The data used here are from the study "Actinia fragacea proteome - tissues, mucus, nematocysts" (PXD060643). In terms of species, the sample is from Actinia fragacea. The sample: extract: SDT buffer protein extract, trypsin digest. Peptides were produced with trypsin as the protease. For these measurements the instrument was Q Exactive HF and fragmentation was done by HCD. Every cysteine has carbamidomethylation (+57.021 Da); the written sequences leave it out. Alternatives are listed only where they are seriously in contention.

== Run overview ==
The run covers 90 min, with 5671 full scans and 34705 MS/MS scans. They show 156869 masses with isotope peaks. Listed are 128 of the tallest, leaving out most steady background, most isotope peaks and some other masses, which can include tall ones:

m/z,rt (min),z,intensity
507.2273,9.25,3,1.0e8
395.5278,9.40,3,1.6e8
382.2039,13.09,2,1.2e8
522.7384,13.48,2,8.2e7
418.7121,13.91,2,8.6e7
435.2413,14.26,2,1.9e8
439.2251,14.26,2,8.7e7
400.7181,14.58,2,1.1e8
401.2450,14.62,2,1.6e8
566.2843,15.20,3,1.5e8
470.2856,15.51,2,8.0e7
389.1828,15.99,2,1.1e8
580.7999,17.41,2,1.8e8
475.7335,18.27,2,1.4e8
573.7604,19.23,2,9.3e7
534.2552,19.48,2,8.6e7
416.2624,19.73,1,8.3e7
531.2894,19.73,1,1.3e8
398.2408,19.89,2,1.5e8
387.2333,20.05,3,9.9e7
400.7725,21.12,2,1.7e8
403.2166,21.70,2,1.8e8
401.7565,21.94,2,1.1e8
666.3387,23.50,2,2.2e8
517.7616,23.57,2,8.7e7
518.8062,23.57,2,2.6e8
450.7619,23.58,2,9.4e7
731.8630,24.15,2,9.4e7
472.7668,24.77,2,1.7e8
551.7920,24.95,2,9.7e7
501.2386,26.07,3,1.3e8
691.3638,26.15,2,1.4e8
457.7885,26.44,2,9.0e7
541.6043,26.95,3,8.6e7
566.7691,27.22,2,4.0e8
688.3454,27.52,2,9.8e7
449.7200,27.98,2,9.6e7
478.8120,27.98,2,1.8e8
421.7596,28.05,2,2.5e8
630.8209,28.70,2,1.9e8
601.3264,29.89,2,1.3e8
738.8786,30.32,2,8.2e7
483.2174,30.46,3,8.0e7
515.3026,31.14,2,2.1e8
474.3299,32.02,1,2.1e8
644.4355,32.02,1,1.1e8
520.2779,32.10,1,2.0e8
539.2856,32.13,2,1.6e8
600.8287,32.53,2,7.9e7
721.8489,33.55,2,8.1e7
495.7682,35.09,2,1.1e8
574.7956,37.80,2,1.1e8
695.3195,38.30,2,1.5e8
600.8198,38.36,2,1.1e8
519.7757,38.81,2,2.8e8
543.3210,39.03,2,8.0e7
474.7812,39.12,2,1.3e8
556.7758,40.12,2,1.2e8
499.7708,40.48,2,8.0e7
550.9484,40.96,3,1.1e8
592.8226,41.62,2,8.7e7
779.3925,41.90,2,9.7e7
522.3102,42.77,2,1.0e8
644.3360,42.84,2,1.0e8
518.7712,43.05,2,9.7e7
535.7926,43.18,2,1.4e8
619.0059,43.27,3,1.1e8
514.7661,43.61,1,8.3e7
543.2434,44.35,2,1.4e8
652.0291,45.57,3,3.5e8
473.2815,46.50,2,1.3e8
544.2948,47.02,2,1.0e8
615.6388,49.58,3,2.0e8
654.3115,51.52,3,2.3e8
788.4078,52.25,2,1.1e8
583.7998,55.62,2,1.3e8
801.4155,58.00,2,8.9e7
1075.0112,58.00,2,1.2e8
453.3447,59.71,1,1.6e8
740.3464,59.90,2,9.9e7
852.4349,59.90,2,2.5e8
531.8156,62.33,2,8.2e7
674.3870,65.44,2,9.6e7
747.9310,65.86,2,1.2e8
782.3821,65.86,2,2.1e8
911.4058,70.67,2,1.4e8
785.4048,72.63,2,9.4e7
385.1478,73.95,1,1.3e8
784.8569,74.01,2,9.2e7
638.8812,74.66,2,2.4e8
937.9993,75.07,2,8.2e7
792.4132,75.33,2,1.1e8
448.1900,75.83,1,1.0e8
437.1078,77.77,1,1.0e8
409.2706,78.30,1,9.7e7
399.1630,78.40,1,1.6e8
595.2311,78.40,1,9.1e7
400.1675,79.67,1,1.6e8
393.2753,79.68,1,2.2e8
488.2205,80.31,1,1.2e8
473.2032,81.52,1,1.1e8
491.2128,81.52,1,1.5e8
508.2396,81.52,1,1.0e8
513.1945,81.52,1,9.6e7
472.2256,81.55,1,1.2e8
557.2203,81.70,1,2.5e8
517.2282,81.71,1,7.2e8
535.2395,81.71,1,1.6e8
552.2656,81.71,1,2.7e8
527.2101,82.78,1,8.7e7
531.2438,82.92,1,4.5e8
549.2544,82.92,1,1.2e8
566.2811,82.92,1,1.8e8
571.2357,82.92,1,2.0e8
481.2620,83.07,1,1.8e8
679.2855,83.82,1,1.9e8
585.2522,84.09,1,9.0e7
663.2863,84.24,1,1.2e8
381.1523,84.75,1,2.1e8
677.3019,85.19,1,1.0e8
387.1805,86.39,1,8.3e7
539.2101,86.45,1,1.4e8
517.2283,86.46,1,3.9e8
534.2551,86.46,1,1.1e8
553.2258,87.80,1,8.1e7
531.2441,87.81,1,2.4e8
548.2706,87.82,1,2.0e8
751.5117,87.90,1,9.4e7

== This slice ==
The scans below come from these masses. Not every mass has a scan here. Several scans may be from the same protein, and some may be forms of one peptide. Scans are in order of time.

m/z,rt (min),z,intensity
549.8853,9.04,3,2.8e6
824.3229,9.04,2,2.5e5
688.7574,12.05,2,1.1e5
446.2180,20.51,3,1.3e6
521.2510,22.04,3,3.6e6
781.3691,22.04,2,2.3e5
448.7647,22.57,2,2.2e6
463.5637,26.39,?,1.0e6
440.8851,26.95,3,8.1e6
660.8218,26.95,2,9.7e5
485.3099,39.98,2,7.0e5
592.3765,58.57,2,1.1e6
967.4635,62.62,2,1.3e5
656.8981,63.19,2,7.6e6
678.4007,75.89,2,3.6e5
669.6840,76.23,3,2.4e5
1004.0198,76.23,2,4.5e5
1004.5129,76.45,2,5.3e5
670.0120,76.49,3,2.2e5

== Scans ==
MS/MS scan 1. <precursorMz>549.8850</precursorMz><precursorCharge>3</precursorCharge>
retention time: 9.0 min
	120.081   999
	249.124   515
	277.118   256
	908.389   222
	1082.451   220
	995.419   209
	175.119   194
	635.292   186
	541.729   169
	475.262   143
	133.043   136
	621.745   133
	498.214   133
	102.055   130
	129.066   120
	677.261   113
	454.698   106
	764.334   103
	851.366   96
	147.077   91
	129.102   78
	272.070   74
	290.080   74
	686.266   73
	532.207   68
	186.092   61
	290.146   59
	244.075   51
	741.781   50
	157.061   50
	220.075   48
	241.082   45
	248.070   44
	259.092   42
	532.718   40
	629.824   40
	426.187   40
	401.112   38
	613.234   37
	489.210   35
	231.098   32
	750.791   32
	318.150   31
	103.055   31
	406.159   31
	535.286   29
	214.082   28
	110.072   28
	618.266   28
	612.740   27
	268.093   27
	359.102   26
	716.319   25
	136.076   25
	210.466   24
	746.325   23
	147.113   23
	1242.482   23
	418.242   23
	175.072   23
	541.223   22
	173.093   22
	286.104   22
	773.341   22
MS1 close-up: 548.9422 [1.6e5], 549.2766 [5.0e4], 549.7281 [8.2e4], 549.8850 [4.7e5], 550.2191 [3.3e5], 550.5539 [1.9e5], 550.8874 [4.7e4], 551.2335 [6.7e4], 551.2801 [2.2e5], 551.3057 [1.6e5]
Leading candidate: FEECSSGSECGKDR
How sure: very high
Peaks accounted for:
	120.081   999 = F immonium
	249.124   515 = a2
	277.118   256 = b2
	908.389   222 = y8
	1082.451   220 = y10
	995.419   209 = y9
	175.119   194 = y1
	635.292   186 = y5
	541.729   169 = y10(2+)
	475.262   143 = y4
	133.043   136 = C(cam) immonium
	621.745   133 = y11(2+)
	498.214   133 = y9(2+)
	102.055   130 = E immonium
	129.066   120 = n/a
	677.261   113 = y12-H2O(2+)
	454.698   106 = y8(2+)
	764.334   103 = y6
	851.366   96 = y7
	147.077   91 = internal-SS-CO
	129.102   78 = n/a
	272.070   74 = internal-EC-H2O
	290.080   74 = internal-EC
	686.266   73 = y12(2+)
	532.207   68 = n/a
	186.092   61 = n/a
	290.146   59 = y2
	244.075   51 = n/a
	741.781   50 = y13-H2O(2+)
	157.061   50 = internal-SS-H2O
	220.075   48 = internal-CS-CO
	241.082   45 = internal-EE-H2O
	248.070   44 = internal-CS
	259.092   42 = internal-EE
	532.718   40 = n/a
	629.824   40 = n/a
	426.187   40 = y7(2+)
	401.112   38 = n/a
	613.234   37 = y11-NH3(2+)
	489.210   35 = y9-H2O(2+)
	231.098   32 = internal-EE-CO
	750.791   32 = y13(2+)
	318.150   31 = y5(2+)
	103.055   31 = n/a
	406.159   31 = b3
	535.286   29 = n/a
	214.082   28 = n/a
	110.072   28 = n/a
	618.266   28 = y5-NH3
	612.740   27 = y11-H2O(2+)
	268.093   27 = n/a
	359.102   26 = n/a
	716.319   25 = n/a
	136.076   25 = n/a
	210.466   24 = n/a
	746.325   23 = y6-H2O
	147.113   23 = n/a
	1242.482   23 = y11
	418.242   23 = y3
	175.072   23 = internal-SS
	541.223   22 = n/a
	173.093   22 = n/a
	286.104   22 = n/a
	773.341   22 = n/a

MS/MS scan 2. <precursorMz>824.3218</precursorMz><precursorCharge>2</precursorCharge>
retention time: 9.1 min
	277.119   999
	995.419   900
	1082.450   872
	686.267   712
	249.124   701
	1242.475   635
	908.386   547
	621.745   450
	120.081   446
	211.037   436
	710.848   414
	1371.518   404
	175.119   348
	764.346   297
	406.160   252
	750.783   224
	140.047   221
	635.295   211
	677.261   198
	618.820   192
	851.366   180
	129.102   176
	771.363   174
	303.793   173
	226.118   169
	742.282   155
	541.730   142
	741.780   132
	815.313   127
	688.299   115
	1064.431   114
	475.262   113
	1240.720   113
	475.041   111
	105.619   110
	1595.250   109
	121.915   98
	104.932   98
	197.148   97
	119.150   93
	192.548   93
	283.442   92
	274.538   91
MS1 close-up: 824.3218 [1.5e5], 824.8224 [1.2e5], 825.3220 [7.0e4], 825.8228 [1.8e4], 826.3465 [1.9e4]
The same neutral mass as scan 1, at another charge and at about the same time. The peaks in common include scan 1's y8, y9, y10, y10(2+), y11, y11(2+), y12(2+) and y13(2+).
Leading candidate: FEECSSGSECGKDR
How sure: very high
Peaks accounted for:
	277.119   999 = b2
	995.419   900 = y9
	1082.450   872 = y10
	686.267   712 = y12(2+)
	249.124   701 = a2
	1242.475   635 = y11
	908.386   547 = y8
	621.745   450 = y11(2+)
	120.081   446 = F immonium
	211.037   436 = n/a
	710.848   414 = n/a
	1371.518   404 = y12
	175.119   348 = y1
	764.346   297 = n/a
	406.160   252 = b3
	750.783   224 = y13(2+)
	140.047   221 = n/a
	635.295   211 = y5
	677.261   198 = y12-H2O(2+)
	618.820   192 = n/a
	851.366   180 = y7
	129.102   176 = n/a
	771.363   174 = n/a
	303.793   173 = n/a
	226.118   169 = n/a
	742.282   155 = y13-NH3(2+)
	541.730   142 = y10(2+)
	741.780   132 = y13-H2O(2+)
	815.313   127 = p-H2O(2+)
	688.299   115 = n/a
	1064.431   114 = y10-H2O
	475.262   113 = y4
	1240.720   113 = n/a
	475.041   111 = n/a
	105.619   110 = n/a
	1595.250   109 = n/a
	121.915   98 = n/a
	104.932   98 = n/a
	197.148   97 = n/a
	119.150   93 = n/a
	192.548   93 = n/a
	283.442   92 = n/a
	274.538   91 = n/a

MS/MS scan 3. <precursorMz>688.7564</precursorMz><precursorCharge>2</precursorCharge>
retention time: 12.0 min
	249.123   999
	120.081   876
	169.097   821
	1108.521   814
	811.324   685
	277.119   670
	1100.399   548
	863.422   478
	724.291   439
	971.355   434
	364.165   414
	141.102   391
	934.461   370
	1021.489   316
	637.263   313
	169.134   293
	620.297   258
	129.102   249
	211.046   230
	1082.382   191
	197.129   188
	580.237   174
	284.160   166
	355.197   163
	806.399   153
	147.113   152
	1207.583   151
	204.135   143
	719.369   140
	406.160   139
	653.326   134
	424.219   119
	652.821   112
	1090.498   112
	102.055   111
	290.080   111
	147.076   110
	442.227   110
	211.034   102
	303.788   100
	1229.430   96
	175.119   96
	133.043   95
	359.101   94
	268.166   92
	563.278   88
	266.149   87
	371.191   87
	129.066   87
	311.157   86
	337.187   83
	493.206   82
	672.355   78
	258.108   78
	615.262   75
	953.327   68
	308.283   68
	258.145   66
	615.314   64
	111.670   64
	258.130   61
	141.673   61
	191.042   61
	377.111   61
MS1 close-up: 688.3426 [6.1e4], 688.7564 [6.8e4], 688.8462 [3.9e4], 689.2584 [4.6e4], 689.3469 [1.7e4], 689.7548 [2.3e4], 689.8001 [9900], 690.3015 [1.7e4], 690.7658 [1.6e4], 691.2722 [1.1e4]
Relative to scan 2, the neutral mass is about 271.13 Da lighter. Shared peaks include that scan's b2 and b3. Shifted by that mass: scan 2's y4 to 204.14 (y2 here), y5 to 364.17 (y3 here), y7 to 580.24 (y5 here), y8 to 637.26 (y6 here), y9 to 724.29 (y7 here).
Leading candidate: FEECSSGSECGK
How sure: very high
Peaks accounted for:
	249.123   999 = a2
	120.081   876 = F immonium
	169.097   821 = n/a
	1108.521   814 = n/a
	811.324   685 = y8
	277.119   670 = b2
	1100.399   548 = y10
	863.422   478 = n/a
	724.291   439 = y7
	971.355   434 = y9
	364.165   414 = y3
	141.102   391 = n/a
	934.461   370 = n/a
	1021.489   316 = n/a
	637.263   313 = y6
	169.134   293 = n/a
	620.297   258 = n/a
	129.102   249 = y1-H2O
	211.046   230 = n/a
	1082.382   191 = y10-H2O
	197.129   188 = n/a
	580.237   174 = y5
	284.160   166 = n/a
	355.197   163 = n/a
	806.399   153 = n/a
	147.113   152 = y1
	1207.583   151 = n/a
	204.135   143 = y2
	719.369   140 = n/a
	406.160   139 = b3
	653.326   134 = n/a
	424.219   119 = n/a
	652.821   112 = n/a
	1090.498   112 = n/a
	102.055   111 = E immonium
	290.080   111 = internal-EC
	147.076   110 = n/a
	442.227   110 = n/a
	211.034   102 = n/a
	303.788   100 = n/a
	1229.430   96 = y11
	175.119   96 = n/a
	133.043   95 = C(cam) immonium
	359.101   94 = internal-ECS-H2O
	268.166   92 = n/a
	563.278   88 = n/a
	266.149   87 = n/a
	371.191   87 = n/a
	129.066   87 = n/a
	311.157   86 = n/a
	337.187   83 = n/a
	493.206   82 = y4
	672.355   78 = n/a
	258.108   78 = n/a
	615.262   75 = n/a
	953.327   68 = n/a
	308.283   68 = n/a
	258.145   66 = n/a
	615.314   64 = n/a
	111.670   64 = n/a
	258.130   61 = n/a
	141.673   61 = n/a
	191.042   61 = n/a
	377.111   61 = internal-ECS

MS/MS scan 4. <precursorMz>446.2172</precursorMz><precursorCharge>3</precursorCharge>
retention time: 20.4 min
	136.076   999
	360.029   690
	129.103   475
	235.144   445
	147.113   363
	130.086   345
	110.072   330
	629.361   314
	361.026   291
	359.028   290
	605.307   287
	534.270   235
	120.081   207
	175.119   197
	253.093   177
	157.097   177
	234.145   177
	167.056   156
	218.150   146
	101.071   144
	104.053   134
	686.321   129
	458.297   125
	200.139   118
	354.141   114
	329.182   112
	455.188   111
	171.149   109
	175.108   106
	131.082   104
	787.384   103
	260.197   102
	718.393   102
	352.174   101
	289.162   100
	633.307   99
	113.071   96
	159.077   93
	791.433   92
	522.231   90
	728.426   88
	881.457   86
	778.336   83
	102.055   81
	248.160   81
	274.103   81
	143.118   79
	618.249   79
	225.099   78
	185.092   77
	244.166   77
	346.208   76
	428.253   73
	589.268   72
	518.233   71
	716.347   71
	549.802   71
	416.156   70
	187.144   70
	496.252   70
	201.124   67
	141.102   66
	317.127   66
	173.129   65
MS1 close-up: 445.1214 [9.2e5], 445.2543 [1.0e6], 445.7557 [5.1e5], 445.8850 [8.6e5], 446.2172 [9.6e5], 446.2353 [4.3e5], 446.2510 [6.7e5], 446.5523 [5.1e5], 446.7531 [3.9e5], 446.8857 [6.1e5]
Leading candidate: TTDHYLAGMQAK via the M+1 peak
How sure: high
Peaks accounted for:
	136.076   999 = Y immonium
	360.029   690 = n/a
	129.103   475 = y1-H2O
	235.144   445 = n/a
	147.113   363 = y1
	130.086   345 = y1-NH3
	110.072   330 = H immonium
	629.361   314 = n/a
	361.026   291 = n/a
	359.028   290 = n/a
	605.307   287 = y6
	534.270   235 = y5
	120.081   207 = n/a
	175.119   197 = n/a
	253.093   177 = n/a
	157.097   177 = n/a
	234.145   177 = n/a
	167.056   156 = n/a
	218.150   146 = y2
	101.071   144 = Q immonium
	104.053   134 = M immonium
	686.321   129 = n/a
	458.297   125 = n/a
	200.139   118 = y2-H2O
	354.141   114 = internal-TDH
	329.182   112 = y3-NH3
	455.188   111 = b4
	171.149   109 = n/a
	175.108   106 = a2
	131.082   104 = n/a
	787.384   103 = n/a
	260.197   102 = n/a
	718.393   102 = y7
	352.174   101 = n/a
	289.162   100 = n/a
	633.307   99 = n/a
	113.071   96 = n/a
	159.077   93 = n/a
	791.433   92 = n/a
	522.231   90 = n/a
	728.426   88 = n/a
	881.457   86 = y8
	778.336   83 = n/a
	102.055   81 = n/a
	248.160   81 = n/a
	274.103   81 = n/a
	143.118   79 = n/a
	618.249   79 = b5
	225.099   78 = n/a
	185.092   77 = b2-H2O
	244.166   77 = n/a
	346.208   76 = y3
	428.253   73 = n/a
	589.268   72 = n/a
	518.233   71 = n/a
	716.347   71 = n/a
	549.802   71 = n/a
	416.156   70 = internal-DHY
	187.144   70 = n/a
	496.252   70 = n/a
	201.124   67 = y2-NH3
	141.102   66 = n/a
	317.127   66 = internal-GMQ
	173.129   65 = n/a

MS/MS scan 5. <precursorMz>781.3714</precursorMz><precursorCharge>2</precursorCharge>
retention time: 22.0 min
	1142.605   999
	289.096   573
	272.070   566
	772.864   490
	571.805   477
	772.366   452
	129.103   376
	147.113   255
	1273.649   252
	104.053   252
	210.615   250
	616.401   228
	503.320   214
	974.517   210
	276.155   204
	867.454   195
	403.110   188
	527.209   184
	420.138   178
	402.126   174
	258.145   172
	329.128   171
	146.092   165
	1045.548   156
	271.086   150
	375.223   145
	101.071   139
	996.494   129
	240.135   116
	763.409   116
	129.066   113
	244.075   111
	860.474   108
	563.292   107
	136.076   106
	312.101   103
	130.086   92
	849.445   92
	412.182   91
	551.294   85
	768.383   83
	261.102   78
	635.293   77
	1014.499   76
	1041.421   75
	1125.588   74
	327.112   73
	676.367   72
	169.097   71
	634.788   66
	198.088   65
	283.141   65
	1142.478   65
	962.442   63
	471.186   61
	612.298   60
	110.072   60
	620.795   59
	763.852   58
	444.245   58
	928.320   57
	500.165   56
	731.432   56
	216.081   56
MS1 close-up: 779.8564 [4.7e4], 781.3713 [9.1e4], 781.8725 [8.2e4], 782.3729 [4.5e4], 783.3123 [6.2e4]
Leading candidate: QCMPANEDIKVEK
How sure: very high
Peaks accounted for:
	1142.605   999 = y10
	289.096   573 = b2
	272.070   566 = b2-NH3
	772.864   490 = p-NH3(2+)
	571.805   477 = y10(2+)
	772.366   452 = p-H2O(2+)
	129.103   376 = y1-H2O
	147.113   255 = y1
	1273.649   252 = y11
	104.053   252 = M immonium
	210.615   250 = n/a
	616.401   228 = y5
	503.320   214 = y4
	974.517   210 = y8
	276.155   204 = y2
	867.454   195 = n/a
	403.110   188 = b3-NH3
	527.209   184 = internal-PANED
	420.138   178 = b3
	402.126   174 = b3-H2O
	258.145   172 = y2-H2O
	329.128   171 = n/a
	146.092   165 = n/a
	1045.548   156 = y9
	271.086   150 = b2-H2O
	375.223   145 = y3
	101.071   139 = a1
	996.494   129 = n/a
	240.135   116 = n/a
	763.409   116 = n/a
	129.066   113 = n/a
	244.075   111 = n/a
	860.474   108 = y7
	563.292   107 = y10-NH3(2+)
	136.076   106 = n/a
	312.101   103 = n/a
	130.086   92 = y1-NH3
	849.445   92 = n/a
	412.182   91 = internal-PANE
	551.294   85 = n/a
	768.383   83 = n/a
	261.102   78 = a2
	635.293   77 = b11-H2O(2+) iso1
	1014.499   76 = n/a
	1041.421   75 = b9-H2O
	1125.588   74 = y10-NH3
	327.112   73 = n/a
	676.367   72 = n/a
	169.097   71 = internal-PA
	634.788   66 = b11-H2O(2+)
	198.088   65 = n/a
	283.141   65 = internal-PAN
	1142.478   65 = n/a
	962.442   63 = n/a
	471.186   61 = n/a
	612.298   60 = n/a
	110.072   60 = n/a
	620.795   59 = n/a
	763.852   58 = n/a
	444.245   58 = n/a
	928.320   57 = b8-H2O
	500.165   56 = b4-NH3
	731.432   56 = y6
	216.081   56 = n/a

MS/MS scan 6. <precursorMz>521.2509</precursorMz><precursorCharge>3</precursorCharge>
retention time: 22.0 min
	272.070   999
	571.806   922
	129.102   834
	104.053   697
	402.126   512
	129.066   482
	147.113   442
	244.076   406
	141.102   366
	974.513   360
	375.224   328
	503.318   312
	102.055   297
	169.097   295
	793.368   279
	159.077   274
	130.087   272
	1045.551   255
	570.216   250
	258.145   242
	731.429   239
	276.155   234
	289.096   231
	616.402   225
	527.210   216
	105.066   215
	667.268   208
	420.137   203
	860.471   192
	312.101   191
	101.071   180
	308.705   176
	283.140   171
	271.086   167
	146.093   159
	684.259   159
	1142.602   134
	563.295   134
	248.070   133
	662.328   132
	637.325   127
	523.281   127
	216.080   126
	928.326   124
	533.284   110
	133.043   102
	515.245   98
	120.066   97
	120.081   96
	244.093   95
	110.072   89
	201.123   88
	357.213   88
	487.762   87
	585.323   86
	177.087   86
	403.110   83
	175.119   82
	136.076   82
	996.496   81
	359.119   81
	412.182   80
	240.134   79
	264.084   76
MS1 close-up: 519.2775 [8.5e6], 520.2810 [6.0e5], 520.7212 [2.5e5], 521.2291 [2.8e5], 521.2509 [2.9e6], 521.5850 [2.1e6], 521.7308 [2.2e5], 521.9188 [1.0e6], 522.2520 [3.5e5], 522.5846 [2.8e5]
The same neutral mass as scan 5, at another charge and at about the same time. Shared peaks include that scan's y4, y5, y6, y7, y8, y9, y10 and y10(2+).
Leading candidate: QCMPANEDIKVEK
How sure: very high
Peaks accounted for:
	272.070   999 = b2-NH3
	571.806   922 = y10(2+)
	129.102   834 = y1-H2O
	104.053   697 = M immonium
	402.126   512 = b3-H2O
	129.066   482 = n/a
	147.113   442 = y1
	244.076   406 = n/a
	141.102   366 = internal-PA-CO
	974.513   360 = y8
	375.224   328 = y3
	503.318   312 = y4
	102.055   297 = E immonium
	169.097   295 = internal-PA
	793.368   279 = n/a
	159.077   274 = n/a
	130.087   272 = y1-NH3
	1045.551   255 = y9
	570.216   250 = b5-H2O
	258.145   242 = y2-H2O
	731.429   239 = y6
	276.155   234 = y2
	289.096   231 = b2
	616.402   225 = y5
	527.210   216 = internal-PANED
	105.066   215 = n/a
	667.268   208 = n/a
	420.137   203 = b3
	860.471   192 = y7
	312.101   191 = n/a
	101.071   180 = a1
	308.705   176 = y5(2+)
	283.140   171 = internal-PAN
	271.086   167 = b2-H2O
	146.093   159 = n/a
	684.259   159 = b6-H2O
	1142.602   134 = y10
	563.295   134 = y10-NH3(2+)
	248.070   133 = n/a
	662.328   132 = n/a
	637.325   127 = y11(2+)
	523.281   127 = y9(2+)
	216.080   126 = n/a
	928.326   124 = b8-H2O
	533.284   110 = n/a
	133.043   102 = C(cam) immonium
	515.245   98 = p-H2O(3+)
	120.066   97 = n/a
	120.081   96 = n/a
	244.093   95 = internal-NE
	110.072   89 = n/a
	201.123   88 = n/a
	357.213   88 = y3-H2O
	487.762   87 = y8(2+)
	585.323   86 = n/a
	177.087   86 = n/a
	403.110   83 = b3-NH3
	175.119   82 = n/a
	136.076   82 = n/a
	996.496   81 = n/a
	359.119   81 = internal-NED
	412.182   80 = internal-PANE
	240.134   79 = n/a
	264.084   76 = n/a

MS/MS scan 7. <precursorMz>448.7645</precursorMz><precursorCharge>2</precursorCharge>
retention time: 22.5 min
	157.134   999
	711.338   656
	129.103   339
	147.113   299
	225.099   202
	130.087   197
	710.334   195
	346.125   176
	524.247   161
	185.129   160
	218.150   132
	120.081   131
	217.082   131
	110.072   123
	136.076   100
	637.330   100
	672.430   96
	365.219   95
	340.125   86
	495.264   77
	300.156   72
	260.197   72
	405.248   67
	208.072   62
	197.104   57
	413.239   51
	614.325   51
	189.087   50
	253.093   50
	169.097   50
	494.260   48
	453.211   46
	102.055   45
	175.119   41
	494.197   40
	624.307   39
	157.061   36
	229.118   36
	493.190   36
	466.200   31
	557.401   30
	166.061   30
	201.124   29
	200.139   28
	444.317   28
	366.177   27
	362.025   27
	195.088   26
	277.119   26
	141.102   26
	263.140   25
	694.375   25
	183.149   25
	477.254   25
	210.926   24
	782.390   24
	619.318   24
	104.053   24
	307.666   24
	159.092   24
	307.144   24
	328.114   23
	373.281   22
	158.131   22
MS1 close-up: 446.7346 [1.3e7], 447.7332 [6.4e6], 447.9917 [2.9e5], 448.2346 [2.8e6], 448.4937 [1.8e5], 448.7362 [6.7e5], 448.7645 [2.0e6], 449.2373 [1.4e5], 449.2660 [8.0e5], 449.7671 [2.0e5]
Leading candidate: DLAHSLIK
How sure: low
Peaks accounted for:
	157.134   999 = n/a
	711.338   656 = n/a
	129.103   339 = y1-H2O
	147.113   299 = y1
	225.099   202 = n/a
	130.087   197 = y1-NH3
	710.334   195 = n/a
	346.125   176 = n/a
	524.247   161 = b5
	185.129   160 = n/a
	218.150   132 = n/a
	120.081   131 = n/a
	217.082   131 = n/a
	110.072   123 = H immonium
	136.076   100 = n/a
	637.330   100 = b6
	672.430   96 = n/a
	365.219   95 = n/a
	340.125   86 = n/a
	495.264   77 = n/a
	300.156   72 = b3
	260.197   72 = y2
	405.248   67 = n/a
	208.072   62 = n/a
	197.104   57 = n/a
	413.239   51 = n/a
	614.325   51 = n/a
	189.087   50 = n/a
	253.093   50 = n/a
	169.097   50 = n/a
	494.260   48 = n/a
	453.211   46 = n/a
	102.055   45 = n/a
	175.119   41 = n/a
	494.197   40 = n/a
	624.307   39 = n/a
	157.061   36 = n/a
	229.118   36 = b2
	493.190   36 = n/a
	466.200   31 = n/a
	557.401   30 = n/a
	166.061   30 = n/a
	201.124   29 = a2
	200.139   28 = n/a
	444.317   28 = n/a
	366.177   27 = n/a
	362.025   27 = n/a
	195.088   26 = n/a
	277.119   26 = n/a
	141.102   26 = n/a
	263.140   25 = n/a
	694.375   25 = n/a
	183.149   25 = n/a
	477.254   25 = n/a
	210.926   24 = n/a
	782.390   24 = n/a
	619.318   24 = b6-H2O
	104.053   24 = n/a
	307.666   24 = n/a
	159.092   24 = n/a
	307.144   24 = n/a
	328.114   23 = n/a
	373.281   22 = y3
	158.131   22 = n/a

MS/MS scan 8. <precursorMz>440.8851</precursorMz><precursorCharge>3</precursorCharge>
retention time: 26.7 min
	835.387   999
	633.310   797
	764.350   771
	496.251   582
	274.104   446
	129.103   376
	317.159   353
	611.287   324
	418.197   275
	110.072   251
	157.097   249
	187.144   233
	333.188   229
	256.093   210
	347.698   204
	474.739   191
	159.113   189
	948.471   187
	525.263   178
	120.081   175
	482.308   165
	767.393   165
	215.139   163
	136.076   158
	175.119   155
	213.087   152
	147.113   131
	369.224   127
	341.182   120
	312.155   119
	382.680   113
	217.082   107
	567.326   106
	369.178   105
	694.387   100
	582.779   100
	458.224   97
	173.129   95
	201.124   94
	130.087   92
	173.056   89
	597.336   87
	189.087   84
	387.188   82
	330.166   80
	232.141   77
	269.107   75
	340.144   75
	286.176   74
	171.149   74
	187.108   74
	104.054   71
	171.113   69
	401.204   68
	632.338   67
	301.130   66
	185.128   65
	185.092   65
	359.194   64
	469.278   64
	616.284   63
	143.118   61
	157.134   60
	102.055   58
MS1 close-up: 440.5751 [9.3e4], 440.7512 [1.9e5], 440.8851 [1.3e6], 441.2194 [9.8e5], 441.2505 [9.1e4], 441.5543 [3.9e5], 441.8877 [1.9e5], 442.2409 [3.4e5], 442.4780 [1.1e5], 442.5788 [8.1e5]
Leading candidate: VGDTLAMHYTGR
How sure: very high
Peaks accounted for:
	835.387   999 = y7
	633.310   797 = y5
	764.350   771 = y6
	496.251   582 = y4
	274.104   446 = internal-GDT
	129.103   376 = a2
	317.159   353 = y5(2+)
	611.287   324 = y11(2+)
	418.197   275 = y7(2+)
	110.072   251 = H immonium
	157.097   249 = b2
	187.144   233 = internal-TL-CO
	333.188   229 = y3
	256.093   210 = internal-GDT-H2O
	347.698   204 = n/a
	474.739   191 = y8(2+)
	159.113   189 = n/a
	948.471   187 = y8
	525.263   178 = y9(2+)
	120.081   175 = n/a
	482.308   165 = n/a
	767.393   165 = n/a
	215.139   163 = internal-TL
	136.076   158 = Y immonium
	175.119   155 = y1
	213.087   152 = n/a
	147.113   131 = n/a
	369.224   127 = n/a
	341.182   120 = n/a
	312.155   119 = internal-DTL-H2O
	382.680   113 = y6(2+)
	217.082   107 = internal-DT
	567.326   106 = n/a
	369.178   105 = n/a
	694.387   100 = n/a
	582.779   100 = y10(2+)
	458.224   97 = n/a
	173.129   95 = n/a
	201.124   94 = n/a
	130.087   92 = n/a
	173.056   89 = internal-GD
	597.336   87 = n/a
	189.087   84 = internal-DT-CO
	387.188   82 = internal-GDTL
	330.166   80 = internal-DTL
	232.141   77 = y2
	269.107   75 = internal-MH
	340.144   75 = internal-AMH
	286.176   74 = internal-TLA
	171.149   74 = n/a
	187.108   74 = n/a
	104.054   71 = M immonium
	171.113   69 = n/a
	401.204   68 = internal-DTLA
	632.338   67 = n/a
	301.130   66 = internal-HY
	185.128   65 = internal-LA
	185.092   65 = n/a
	359.194   64 = n/a
	469.278   64 = n/a
	616.284   63 = y5-NH3
	143.118   61 = n/a
	157.134   60 = internal-LA-CO
	102.055   58 = n/a

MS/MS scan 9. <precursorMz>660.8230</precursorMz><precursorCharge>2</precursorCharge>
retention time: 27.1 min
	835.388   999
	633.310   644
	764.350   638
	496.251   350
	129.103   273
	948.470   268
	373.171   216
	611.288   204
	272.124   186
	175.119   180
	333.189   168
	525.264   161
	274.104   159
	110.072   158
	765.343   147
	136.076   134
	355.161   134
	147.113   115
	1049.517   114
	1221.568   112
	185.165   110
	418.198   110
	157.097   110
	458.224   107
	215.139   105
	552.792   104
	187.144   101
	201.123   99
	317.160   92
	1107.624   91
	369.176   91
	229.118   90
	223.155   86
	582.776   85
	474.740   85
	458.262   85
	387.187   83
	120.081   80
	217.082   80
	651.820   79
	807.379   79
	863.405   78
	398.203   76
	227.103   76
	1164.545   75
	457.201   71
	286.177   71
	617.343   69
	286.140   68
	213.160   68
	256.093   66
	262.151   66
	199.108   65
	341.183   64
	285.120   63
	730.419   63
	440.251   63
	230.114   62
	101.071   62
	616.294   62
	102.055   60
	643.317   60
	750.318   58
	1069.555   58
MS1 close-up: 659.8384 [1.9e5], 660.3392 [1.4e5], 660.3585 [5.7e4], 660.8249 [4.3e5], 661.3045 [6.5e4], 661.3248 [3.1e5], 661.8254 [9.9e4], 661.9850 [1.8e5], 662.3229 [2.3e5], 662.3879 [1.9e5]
The same neutral mass as scan 8, in a different charge state and at about the same time. The peaks in common include scan 8's y6, y7, y7(2+), y8, y8(2+), y9(2+), y10(2+) and y11(2+).
Leading candidate: VGDTLAMHYTGR
How sure: very high
Peaks accounted for:
	835.388   999 = y7
	633.310   644 = y5
	764.350   638 = y6
	496.251   350 = y4
	129.103   273 = a2
	948.470   268 = y8
	373.171   216 = b4
	611.288   204 = y11(2+)
	272.124   186 = b3
	175.119   180 = y1
	333.189   168 = y3
	525.264   161 = y9(2+)
	274.104   159 = internal-GDT
	110.072   158 = H immonium
	765.343   147 = n/a
	136.076   134 = Y immonium
	355.161   134 = b4-H2O
	147.113   115 = n/a
	1049.517   114 = y9
	1221.568   112 = y11
	185.165   110 = n/a
	418.198   110 = y7(2+)
	157.097   110 = b2
	458.224   107 = n/a
	215.139   105 = internal-TL
	552.792   104 = n/a
	187.144   101 = internal-TL-CO
	201.123   99 = n/a
	317.160   92 = n/a
	1107.624   91 = n/a
	369.176   91 = n/a
	229.118   90 = n/a
	223.155   86 = n/a
	582.776   85 = y10(2+)
	474.740   85 = y8(2+)
	458.262   85 = n/a
	387.187   83 = internal-GDTL
	120.081   80 = n/a
	217.082   80 = internal-DT
	651.820   79 = p-H2O(2+)
	807.379   79 = b8-H2O
	863.405   78 = n/a
	398.203   76 = n/a
	227.103   76 = n/a
	1164.545   75 = y10
	457.201   71 = n/a
	286.177   71 = internal-TLA
	617.343   69 = n/a
	286.140   68 = n/a
	213.160   68 = n/a
	256.093   66 = internal-GDT-H2O
	262.151   66 = n/a
	199.108   65 = n/a
	341.183   64 = n/a
	285.120   63 = n/a
	730.419   63 = n/a
	440.251   63 = n/a
	230.114   62 = n/a
	101.071   62 = n/a
	616.294   62 = n/a
	102.055   60 = n/a
	643.317   60 = n/a
	750.318   58 = n/a
	1069.555   58 = n/a

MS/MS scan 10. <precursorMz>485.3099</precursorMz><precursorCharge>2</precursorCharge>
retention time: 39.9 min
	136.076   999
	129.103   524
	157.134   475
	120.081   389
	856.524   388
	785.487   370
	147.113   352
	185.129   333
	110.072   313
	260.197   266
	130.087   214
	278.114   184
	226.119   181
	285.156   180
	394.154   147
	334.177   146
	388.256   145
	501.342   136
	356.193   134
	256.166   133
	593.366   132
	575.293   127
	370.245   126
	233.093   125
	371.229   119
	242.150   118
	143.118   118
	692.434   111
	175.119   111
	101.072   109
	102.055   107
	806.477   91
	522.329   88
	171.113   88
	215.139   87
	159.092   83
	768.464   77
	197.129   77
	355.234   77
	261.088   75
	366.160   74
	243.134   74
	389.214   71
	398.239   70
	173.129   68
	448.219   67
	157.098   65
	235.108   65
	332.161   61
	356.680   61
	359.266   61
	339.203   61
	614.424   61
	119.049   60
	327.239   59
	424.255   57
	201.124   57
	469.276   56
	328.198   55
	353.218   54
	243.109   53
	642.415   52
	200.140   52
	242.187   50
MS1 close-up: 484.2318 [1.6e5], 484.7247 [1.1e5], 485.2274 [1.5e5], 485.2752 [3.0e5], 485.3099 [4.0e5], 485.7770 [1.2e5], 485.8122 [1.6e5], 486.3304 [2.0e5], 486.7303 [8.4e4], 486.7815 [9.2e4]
Leading candidate: IAGNLIQIK
How sure: very high
Peaks accounted for:
	136.076   999 = n/a
	129.103   524 = y1-H2O
	157.134   475 = a2
	120.081   389 = n/a
	856.524   388 = y8
	785.487   370 = y7
	147.113   352 = y1
	185.129   333 = b2
	110.072   313 = n/a
	260.197   266 = y2
	130.087   214 = y1-NH3
	278.114   184 = n/a
	226.119   181 = n/a
	285.156   180 = internal-GNL
	394.154   147 = n/a
	334.177   146 = n/a
	388.256   145 = y3
	501.342   136 = y4
	356.193   134 = b4
	256.166   133 = n/a
	593.366   132 = n/a
	575.293   127 = n/a
	370.245   126 = y3-H2O
	233.093   125 = n/a
	371.229   119 = y3-NH3
	242.150   118 = b3
	143.118   118 = n/a
	692.434   111 = n/a
	175.119   111 = n/a
	101.072   109 = Q immonium
	102.055   107 = n/a
	806.477   91 = b8-NH3
	522.329   88 = n/a
	171.113   88 = n/a
	215.139   87 = n/a
	159.092   83 = n/a
	768.464   77 = y7-NH3
	197.129   77 = n/a
	355.234   77 = internal-LIQ
	261.088   75 = n/a
	366.160   74 = n/a
	243.134   74 = n/a
	389.214   71 = n/a
	398.239   70 = internal-GNLI
	173.129   68 = n/a
	448.219   67 = n/a
	157.098   65 = n/a
	235.108   65 = n/a
	332.161   61 = n/a
	356.680   61 = n/a
	359.266   61 = n/a
	339.203   61 = n/a
	614.424   61 = y5
	119.049   60 = n/a
	327.239   59 = n/a
	424.255   57 = n/a
	201.124   57 = n/a
	469.276   56 = b5
	328.198   55 = a4
	353.218   54 = n/a
	243.109   53 = internal-AGN
	642.415   52 = n/a
	200.140   52 = n/a
	242.187   50 = y2-H2O

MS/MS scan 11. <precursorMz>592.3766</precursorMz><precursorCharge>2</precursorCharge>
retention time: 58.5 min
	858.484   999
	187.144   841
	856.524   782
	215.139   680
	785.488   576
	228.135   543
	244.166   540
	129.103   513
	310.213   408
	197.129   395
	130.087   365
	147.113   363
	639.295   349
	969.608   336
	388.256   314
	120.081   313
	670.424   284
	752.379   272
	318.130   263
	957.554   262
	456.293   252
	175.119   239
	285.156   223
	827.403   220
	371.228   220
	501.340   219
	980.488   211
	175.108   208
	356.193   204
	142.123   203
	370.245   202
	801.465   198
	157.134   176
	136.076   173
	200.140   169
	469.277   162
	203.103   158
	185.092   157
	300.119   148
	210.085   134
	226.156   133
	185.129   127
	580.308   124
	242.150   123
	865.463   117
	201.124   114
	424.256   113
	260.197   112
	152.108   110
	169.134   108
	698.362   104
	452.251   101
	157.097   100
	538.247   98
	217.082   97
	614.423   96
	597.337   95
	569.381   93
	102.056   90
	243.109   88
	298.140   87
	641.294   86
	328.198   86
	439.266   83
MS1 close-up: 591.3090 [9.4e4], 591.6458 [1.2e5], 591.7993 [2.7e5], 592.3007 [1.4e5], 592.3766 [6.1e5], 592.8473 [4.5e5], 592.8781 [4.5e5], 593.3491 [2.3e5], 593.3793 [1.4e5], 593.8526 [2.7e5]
Relative to scan 10, this peptide measures about 214.13 Da heavier. The peaks in common include that scan's y1, y2, y3, y4, y5, y7 and y8.
Leading candidate: LTIAGNLIQIK
How sure: very high
Peaks accounted for:
	858.484   999 = n/a
	187.144   841 = a2
	856.524   782 = y8
	215.139   680 = b2
	785.488   576 = y7
	228.135   543 = n/a
	244.166   540 = n/a
	129.103   513 = y1-H2O
	310.213   408 = b3-H2O
	197.129   395 = b2-H2O
	130.087   365 = y1-NH3
	147.113   363 = y1
	639.295   349 = n/a
	969.608   336 = y9
	388.256   314 = y3
	120.081   313 = n/a
	670.424   284 = n/a
	752.379   272 = n/a
	318.130   263 = n/a
	957.554   262 = n/a
	456.293   252 = n/a
	175.119   239 = n/a
	285.156   223 = internal-GNL
	827.403   220 = n/a
	371.228   220 = y3-NH3
	501.340   219 = y4
	980.488   211 = n/a
	175.108   208 = n/a
	356.193   204 = internal-IAGN
	142.123   203 = n/a
	370.245   202 = y3-H2O
	801.465   198 = n/a
	157.134   176 = n/a
	136.076   173 = n/a
	200.140   169 = n/a
	469.277   162 = internal-NLIQ
	203.103   158 = n/a
	185.092   157 = n/a
	300.119   148 = n/a
	210.085   134 = n/a
	226.156   133 = n/a
	185.129   127 = n/a
	580.308   124 = n/a
	242.150   123 = internal-IAG
	865.463   117 = n/a
	201.124   114 = n/a
	424.256   113 = n/a
	260.197   112 = y2
	152.108   110 = n/a
	169.134   108 = n/a
	698.362   104 = n/a
	452.251   101 = n/a
	157.097   100 = n/a
	538.247   98 = n/a
	217.082   97 = n/a
	614.423   96 = y5
	597.337   95 = n/a
	569.381   93 = n/a
	102.056   90 = n/a
	243.109   88 = internal-AGN
	298.140   87 = n/a
	641.294   86 = n/a
	328.198   86 = n/a
	439.266   83 = n/a

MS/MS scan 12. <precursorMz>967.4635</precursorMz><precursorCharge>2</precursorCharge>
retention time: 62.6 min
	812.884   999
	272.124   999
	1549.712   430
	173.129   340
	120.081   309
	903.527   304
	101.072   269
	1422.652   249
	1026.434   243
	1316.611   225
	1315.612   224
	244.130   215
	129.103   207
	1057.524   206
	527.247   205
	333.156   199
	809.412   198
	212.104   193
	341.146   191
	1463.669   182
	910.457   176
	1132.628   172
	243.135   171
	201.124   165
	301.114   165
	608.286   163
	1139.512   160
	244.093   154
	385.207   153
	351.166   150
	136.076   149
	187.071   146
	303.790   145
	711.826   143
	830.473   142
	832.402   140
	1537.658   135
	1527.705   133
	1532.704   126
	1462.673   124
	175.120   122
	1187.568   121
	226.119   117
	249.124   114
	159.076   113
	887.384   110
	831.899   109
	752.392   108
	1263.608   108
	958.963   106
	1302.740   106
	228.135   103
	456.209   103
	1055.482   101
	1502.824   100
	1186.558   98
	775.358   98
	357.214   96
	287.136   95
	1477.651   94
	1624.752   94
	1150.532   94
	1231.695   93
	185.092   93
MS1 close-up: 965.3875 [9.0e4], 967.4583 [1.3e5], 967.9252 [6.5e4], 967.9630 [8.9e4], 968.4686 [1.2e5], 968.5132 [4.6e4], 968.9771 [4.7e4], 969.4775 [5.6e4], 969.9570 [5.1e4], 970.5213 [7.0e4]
Leading candidate: DGVISFEEFTGPKHEEL
How sure: very high
Peaks accounted for:
	812.884   999 = n/a
	272.124   999 = b3
	1549.712   430 = y13
	173.129   340 = n/a
	120.081   309 = F immonium
	903.527   304 = n/a
	101.072   269 = n/a
	1422.652   249 = n/a
	1026.434   243 = n/a
	1316.611   225 = y11 iso1
	1315.612   224 = y11
	244.130   215 = a3
	129.103   207 = n/a
	1057.524   206 = y9
	527.247   205 = y4
	333.156   199 = n/a
	809.412   198 = y7
	212.104   193 = n/a
	341.146   191 = n/a
	1463.669   182 = y12 iso1
	910.457   176 = y8
	1132.628   172 = n/a
	243.135   171 = y2-H2O
	201.124   165 = n/a
	301.114   165 = n/a
	608.286   163 = n/a
	1139.512   160 = n/a
	244.093   154 = n/a
	385.207   153 = b4
	351.166   150 = n/a
	136.076   149 = n/a
	187.071   146 = n/a
	303.790   145 = n/a
	711.826   143 = n/a
	830.473   142 = n/a
	832.402   140 = y14(2+) iso1
	1537.658   135 = n/a
	1527.705   133 = b14-NH3
	1532.704   126 = y13-NH3
	1462.673   124 = y12
	175.120   122 = n/a
	1187.568   121 = y10 iso1
	226.119   117 = n/a
	249.124   114 = n/a
	159.076   113 = n/a
	887.384   110 = n/a
	831.899   109 = y14(2+)
	752.392   108 = y6
	1263.608   108 = n/a
	958.963   106 = n/a
	1302.740   106 = n/a
	228.135   103 = n/a
	456.209   103 = n/a
	1055.482   101 = n/a
	1502.824   100 = n/a
	1186.558   98 = y10
	775.358   98 = y13(2+)
	357.214   96 = a4
	287.136   95 = n/a
	1477.651   94 = n/a
	1624.752   94 = n/a
	1150.532   94 = n/a
	1231.695   93 = n/a
	185.092   93 = n/a

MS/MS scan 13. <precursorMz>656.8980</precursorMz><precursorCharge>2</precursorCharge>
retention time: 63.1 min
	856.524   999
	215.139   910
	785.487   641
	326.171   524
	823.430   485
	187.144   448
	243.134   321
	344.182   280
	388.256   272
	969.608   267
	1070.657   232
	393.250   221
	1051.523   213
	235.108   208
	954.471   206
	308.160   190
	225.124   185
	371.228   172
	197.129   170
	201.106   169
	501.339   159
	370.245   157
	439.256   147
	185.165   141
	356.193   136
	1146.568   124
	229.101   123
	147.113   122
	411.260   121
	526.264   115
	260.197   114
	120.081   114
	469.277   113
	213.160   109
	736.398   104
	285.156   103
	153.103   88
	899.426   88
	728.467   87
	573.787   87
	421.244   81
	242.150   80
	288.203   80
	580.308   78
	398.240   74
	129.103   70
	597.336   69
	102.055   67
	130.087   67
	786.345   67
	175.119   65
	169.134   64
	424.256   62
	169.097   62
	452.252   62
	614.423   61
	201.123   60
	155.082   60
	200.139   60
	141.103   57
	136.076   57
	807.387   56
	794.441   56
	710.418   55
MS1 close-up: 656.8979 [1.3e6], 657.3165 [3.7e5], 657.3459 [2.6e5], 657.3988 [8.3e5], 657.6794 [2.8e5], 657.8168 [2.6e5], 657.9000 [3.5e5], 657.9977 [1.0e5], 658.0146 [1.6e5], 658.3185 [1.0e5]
Against scan 11, the neutral mass is about 129.04 Da heavier. The peaks in common include scan 11's y1, y2, y3, y4, y5, y7, y8 and y9. Shifted by that mass: scan 11's b2 to 344.18 (b3 here).
Leading candidate: ELTIAGNLIQIK
How sure: very high
Peaks accounted for:
	856.524   999 = y8
	215.139   910 = a2
	785.487   641 = y7
	326.171   524 = b3-H2O
	823.430   485 = n/a
	187.144   448 = n/a
	243.134   321 = b2
	344.182   280 = b3
	388.256   272 = y3
	969.608   267 = y9
	1070.657   232 = y10
	393.250   221 = y7(2+)
	1051.523   213 = n/a
	235.108   208 = n/a
	954.471   206 = n/a
	308.160   190 = n/a
	225.124   185 = b2-H2O
	371.228   172 = y3-NH3
	197.129   170 = n/a
	201.106   169 = n/a
	501.339   159 = y4
	370.245   157 = y3-H2O
	439.256   147 = b4-H2O
	185.165   141 = n/a
	356.193   136 = internal-IAGN
	1146.568   124 = n/a
	229.101   123 = n/a
	147.113   122 = y1
	411.260   121 = n/a
	526.264   115 = n/a
	260.197   114 = y2
	120.081   114 = n/a
	469.277   113 = internal-NLIQ
	213.160   109 = n/a
	736.398   104 = n/a
	285.156   103 = internal-GNL
	153.103   88 = n/a
	899.426   88 = n/a
	728.467   87 = y6
	573.787   87 = n/a
	421.244   81 = n/a
	242.150   80 = internal-IQ
	288.203   80 = n/a
	580.308   78 = n/a
	398.240   74 = internal-GNLI
	129.103   70 = y1-H2O
	597.336   69 = n/a
	102.055   67 = a1
	130.087   67 = y1-NH3
	786.345   67 = n/a
	175.119   65 = n/a
	169.134   64 = n/a
	424.256   62 = n/a
	169.097   62 = n/a
	452.252   62 = n/a
	614.423   61 = y5
	201.123   60 = n/a
	155.082   60 = n/a
	200.139   60 = n/a
	141.103   57 = n/a
	136.076   57 = n/a
	807.387   56 = n/a
	794.441   56 = b8-H2O
	710.418   55 = n/a

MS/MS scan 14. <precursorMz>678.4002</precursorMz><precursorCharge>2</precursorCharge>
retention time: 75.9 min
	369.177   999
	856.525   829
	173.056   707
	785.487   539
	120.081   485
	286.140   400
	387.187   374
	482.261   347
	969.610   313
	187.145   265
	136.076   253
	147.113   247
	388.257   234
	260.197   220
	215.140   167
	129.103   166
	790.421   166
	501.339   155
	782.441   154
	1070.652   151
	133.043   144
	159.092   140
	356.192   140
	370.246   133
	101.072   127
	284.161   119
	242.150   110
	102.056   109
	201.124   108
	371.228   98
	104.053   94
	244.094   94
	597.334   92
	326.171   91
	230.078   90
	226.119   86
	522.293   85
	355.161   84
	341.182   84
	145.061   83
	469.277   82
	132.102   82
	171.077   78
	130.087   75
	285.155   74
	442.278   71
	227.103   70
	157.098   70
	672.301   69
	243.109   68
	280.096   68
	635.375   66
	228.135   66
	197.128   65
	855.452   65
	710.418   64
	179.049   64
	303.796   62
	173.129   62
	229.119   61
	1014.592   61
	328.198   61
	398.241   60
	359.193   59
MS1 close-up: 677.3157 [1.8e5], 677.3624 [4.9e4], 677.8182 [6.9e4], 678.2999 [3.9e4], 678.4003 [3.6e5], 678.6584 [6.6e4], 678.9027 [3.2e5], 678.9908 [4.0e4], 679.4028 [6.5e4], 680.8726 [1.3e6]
Relative to scan 13, this peptide measures about 43.00 Da heavier. Shared peaks include scan 13's y1, y2, y3, y4, y7, y8, y9 and y10. Shifted by that mass: scan 13's b2 to 286.14, b3 to 387.19.
Leading candidate: [Carbamyl]-ELTIAGNLIQIK
How sure: high
Peaks accounted for:
	369.177   999 = b3-H2O
	856.525   829 = y8
	173.056   707 = b1
	785.487   539 = y7
	120.081   485 = n/a
	286.140   400 = b2
	387.187   374 = b3
	482.261   347 = b4-H2O
	969.610   313 = y9
	187.145   265 = internal-LT-CO
	136.076   253 = n/a
	147.113   247 = y1
	388.257   234 = y3
	260.197   220 = y2
	215.140   167 = internal-LT
	129.103   166 = y1-H2O
	790.421   166 = n/a
	501.339   155 = y4
	782.441   154 = n/a
	1070.652   151 = y10
	133.043   144 = n/a
	159.092   140 = n/a
	356.192   140 = internal-IAGN
	370.246   133 = y3-H2O
	101.072   127 = Q immonium
	284.161   119 = n/a
	242.150   110 = internal-IQ
	102.056   109 = E immonium
	201.124   108 = n/a
	371.228   98 = y3-NH3
	104.053   94 = n/a
	244.094   94 = n/a
	597.334   92 = n/a
	326.171   91 = n/a
	230.078   90 = n/a
	226.119   86 = n/a
	522.293   85 = n/a
	355.161   84 = n/a
	341.182   84 = n/a
	145.061   83 = a1
	469.277   82 = internal-NLIQ
	132.102   82 = n/a
	171.077   78 = n/a
	130.087   75 = y1-NH3
	285.155   74 = internal-GNL
	442.278   71 = n/a
	227.103   70 = n/a
	157.098   70 = n/a
	672.301   69 = n/a
	243.109   68 = internal-AGN
	280.096   68 = n/a
	635.375   66 = n/a
	228.135   66 = internal-NL
	197.128   65 = internal-LT-H2O
	855.452   65 = b8
	710.418   64 = n/a
	179.049   64 = n/a
	303.796   62 = n/a
	173.129   62 = n/a
	229.119   61 = n/a
	1014.592   61 = n/a
	328.198   61 = n/a
	398.241   60 = internal-GNLI
	359.193   59 = a3

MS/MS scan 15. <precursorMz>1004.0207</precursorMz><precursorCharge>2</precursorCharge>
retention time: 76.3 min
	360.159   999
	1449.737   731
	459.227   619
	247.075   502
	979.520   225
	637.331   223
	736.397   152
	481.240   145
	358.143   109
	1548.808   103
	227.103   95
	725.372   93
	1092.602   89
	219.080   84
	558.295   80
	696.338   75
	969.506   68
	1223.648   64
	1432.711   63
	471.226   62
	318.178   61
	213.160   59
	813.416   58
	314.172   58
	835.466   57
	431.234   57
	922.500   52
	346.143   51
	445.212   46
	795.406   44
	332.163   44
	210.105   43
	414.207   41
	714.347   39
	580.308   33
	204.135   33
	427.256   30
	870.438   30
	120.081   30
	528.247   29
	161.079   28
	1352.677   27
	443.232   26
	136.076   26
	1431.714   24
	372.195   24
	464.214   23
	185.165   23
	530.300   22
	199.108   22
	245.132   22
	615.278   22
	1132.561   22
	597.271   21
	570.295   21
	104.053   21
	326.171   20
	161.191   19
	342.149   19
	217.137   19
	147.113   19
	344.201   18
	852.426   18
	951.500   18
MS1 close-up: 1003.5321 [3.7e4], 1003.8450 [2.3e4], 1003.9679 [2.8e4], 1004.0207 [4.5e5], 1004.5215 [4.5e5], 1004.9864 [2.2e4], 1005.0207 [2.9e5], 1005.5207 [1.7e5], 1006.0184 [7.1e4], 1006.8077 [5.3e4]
Leading candidate: DMIVVPEMIGSVVGVYNGK
How sure: very high
Peaks accounted for:
	360.159   999 = b3
	1449.737   731 = y14
	459.227   619 = b4
	247.075   502 = b2
	979.520   225 = y10
	637.331   223 = y6
	736.397   152 = y7
	481.240   145 = y4
	358.143   109 = internal-PEM
	1548.808   103 = y15
	227.103   95 = internal-PE
	725.372   93 = y14(2+)
	1092.602   89 = y11
	219.080   84 = a2
	558.295   80 = b5
	696.338   75 = n/a
	969.506   68 = n/a
	1223.648   64 = y12
	1432.711   63 = y14-NH3
	471.226   62 = internal-PEMI
	318.178   61 = y3
	213.160   59 = internal-IV
	813.416   58 = n/a
	314.172   58 = n/a
	835.466   57 = y8
	431.234   57 = a4
	922.500   52 = y9
	346.143   51 = n/a
	445.212   46 = n/a
	795.406   44 = n/a
	332.163   44 = a3
	210.105   43 = n/a
	414.207   41 = n/a
	714.347   39 = n/a
	580.308   33 = y5
	204.135   33 = y2
	427.256   30 = n/a
	870.438   30 = n/a
	120.081   30 = n/a
	528.247   29 = internal-PEMIG
	161.079   28 = n/a
	1352.677   27 = y13
	443.232   26 = n/a
	136.076   26 = Y immonium
	1431.714   24 = n/a
	372.195   24 = n/a
	464.214   23 = y4-NH3
	185.165   23 = internal-IV-CO
	530.300   22 = a5
	199.108   22 = internal-PE-CO
	245.132   22 = internal-MI
	615.278   22 = internal-PEMIGS
	1132.561   22 = n/a
	597.271   21 = n/a
	570.295   21 = n/a
	104.053   21 = M immonium
	326.171   20 = internal-VPE
	161.191   19 = n/a
	342.149   19 = b3-H2O
	217.137   19 = internal-MI-CO
	147.113   19 = y1
	344.201   18 = internal-MIV
	852.426   18 = n/a
	951.500   18 = n/a

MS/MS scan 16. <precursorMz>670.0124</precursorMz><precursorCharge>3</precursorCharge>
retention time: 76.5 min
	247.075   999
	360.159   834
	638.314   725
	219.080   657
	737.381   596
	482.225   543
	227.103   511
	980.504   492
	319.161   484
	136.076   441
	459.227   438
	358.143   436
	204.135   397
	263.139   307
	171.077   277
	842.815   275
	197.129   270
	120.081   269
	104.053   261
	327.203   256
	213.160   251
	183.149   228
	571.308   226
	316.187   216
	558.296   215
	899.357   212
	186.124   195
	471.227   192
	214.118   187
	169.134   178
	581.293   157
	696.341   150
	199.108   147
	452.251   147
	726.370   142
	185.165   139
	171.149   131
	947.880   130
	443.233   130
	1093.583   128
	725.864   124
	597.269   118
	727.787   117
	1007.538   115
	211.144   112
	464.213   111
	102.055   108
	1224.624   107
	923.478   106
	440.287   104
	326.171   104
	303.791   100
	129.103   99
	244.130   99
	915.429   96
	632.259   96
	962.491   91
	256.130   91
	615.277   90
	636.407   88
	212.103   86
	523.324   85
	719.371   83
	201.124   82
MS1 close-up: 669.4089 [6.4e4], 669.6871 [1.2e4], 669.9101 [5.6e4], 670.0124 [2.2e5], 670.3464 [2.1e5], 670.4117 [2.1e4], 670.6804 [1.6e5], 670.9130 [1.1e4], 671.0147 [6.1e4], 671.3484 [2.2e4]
Compared with scan 15, the neutral mass is about 0.99 Da heavier. The peaks in common include scan 15's b2, b3, b4, b5 and y2. Shifted by that mass: that scan's y3 to 319.16, y4 to 482.23, y5 to 581.29, y6 to 638.31, y7 to 737.38.
Leading candidate: DMIVVPEMIGSVVGVYN[Deamidated]GK
How sure: very high
Peaks accounted for:
	247.075   999 = b2
	360.159   834 = b3
	638.314   725 = y6
	219.080   657 = a2
	737.381   596 = y7
	482.225   543 = y4
	227.103   511 = internal-PE
	980.504   492 = y10
	319.161   484 = y3
	136.076   441 = Y immonium
	459.227   438 = b4
	358.143   436 = internal-PEM
	204.135   397 = y2
	263.139   307 = internal-VY
	171.077   277 = n/a
	842.815   275 = n/a
	197.129   270 = internal-VP
	120.081   269 = n/a
	104.053   261 = M immonium
	327.203   256 = n/a
	213.160   251 = internal-IV
	183.149   228 = n/a
	571.308   226 = n/a
	316.187   216 = n/a
	558.296   215 = b5
	899.357   212 = n/a
	186.124   195 = y2-H2O
	471.227   192 = internal-PEMI
	214.118   187 = n/a
	169.134   178 = internal-VP-CO
	581.293   157 = y5
	696.341   150 = n/a
	199.108   147 = internal-PE-CO
	452.251   147 = n/a
	726.370   142 = y14(2+) iso1
	185.165   139 = internal-IV-CO
	171.149   131 = n/a
	947.880   130 = n/a
	443.233   130 = n/a
	1093.583   128 = y11
	725.864   124 = y14(2+)
	597.269   118 = n/a
	727.787   117 = n/a
	1007.538   115 = n/a
	211.144   112 = n/a
	464.213   111 = y4-H2O
	102.055   108 = E immonium
	1224.624   107 = y12
	923.478   106 = y9
	440.287   104 = n/a
	326.171   104 = internal-VPE
	303.791   100 = n/a
	129.103   99 = y1-H2O
	244.130   99 = internal-GSV
	915.429   96 = b8
	632.259   96 = n/a
	962.491   91 = y10-H2O
	256.130   91 = n/a
	615.277   90 = internal-PEMIGS
	636.407   88 = n/a
	212.103   86 = n/a
	523.324   85 = n/a
	719.371   83 = n/a
	201.124   82 = n/a

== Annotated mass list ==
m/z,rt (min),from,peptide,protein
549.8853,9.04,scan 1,FEECSSGSECGKDR,Uncharacterized protein LOC116295612 (A0A6P8I3E8)
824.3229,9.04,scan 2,FEECSSGSECGKDR,Uncharacterized protein LOC116295612 (A0A6P8I3E8)
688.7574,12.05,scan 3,FEECSSGSECGK,Uncharacterized protein LOC116295612 (A0A6P8I3E8)
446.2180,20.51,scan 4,TTDHYLAGMQAK via the M+1 peak,Hephaestin-like protein isoform X1 (A0A6P8J5W3)
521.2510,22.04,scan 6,QCMPANEDIKVEK,Uncharacterized protein LOC116295612 (A0A6P8I3E8)
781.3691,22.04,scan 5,QCMPANEDIKVEK,Uncharacterized protein LOC116295612 (A0A6P8I3E8)
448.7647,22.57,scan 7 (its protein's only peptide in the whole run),DLAHSLIK (uncertain),"ATPase family AAA domain-containing protein 2-like (A0A6P8I4J6), if the peptide is right (rests on one peptide)"
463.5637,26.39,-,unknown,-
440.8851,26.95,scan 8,VGDTLAMHYTGR,peptidylprolyl isomerase (A0A6P8HPY9)
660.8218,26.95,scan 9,VGDTLAMHYTGR,peptidylprolyl isomerase (A0A6P8HPY9)
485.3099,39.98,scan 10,IAGNLIQIK,Uncharacterized protein LOC116295612 (A0A6P8I3E8)
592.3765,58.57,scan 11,LTIAGNLIQIK,Uncharacterized protein LOC116295612 (A0A6P8I3E8)
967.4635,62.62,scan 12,DGVISFEEFTGPKHEEL,peptidylprolyl isomerase (A0A6P8HPY9)
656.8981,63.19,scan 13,ELTIAGNLIQIK,Uncharacterized protein LOC116295612 (A0A6P8I3E8)
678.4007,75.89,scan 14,[Carbamyl]-ELTIAGNLIQIK,Uncharacterized protein LOC116295612 (A0A6P8I3E8)
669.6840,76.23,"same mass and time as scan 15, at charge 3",DMIVVPEMIGSVVGVYNGK,40S ribosomal protein S15 (A0A6P8IK54)
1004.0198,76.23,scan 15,DMIVVPEMIGSVVGVYNGK,40S ribosomal protein S15 (A0A6P8IK54)
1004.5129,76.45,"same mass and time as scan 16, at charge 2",DMIVVPEMIGSVVGVYN[Deamidated]GK,40S ribosomal protein S15 (A0A6P8IK54)
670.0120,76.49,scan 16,DMIVVPEMIGSVVGVYN[Deamidated]GK,40S ribosomal protein S15 (A0A6P8IK54)

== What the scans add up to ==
- Scans 1, 2, 3, 5, 6, 10, 11, 13 and 14: 6 peptides of Uncharacterized protein LOC116295612 (LOC116295612, A0A6P8I3E8, Actinia tenebrosa). These scans cover residues 17-30 and 69-93 of its 195 residues.
- Scans 8, 9 and 12: 2 peptides of peptidylprolyl isomerase (LOC116294251, A0A6P8HPY9, Actinia tenebrosa). These scans cover residues 43-54 and 192-208 of its 208 residues.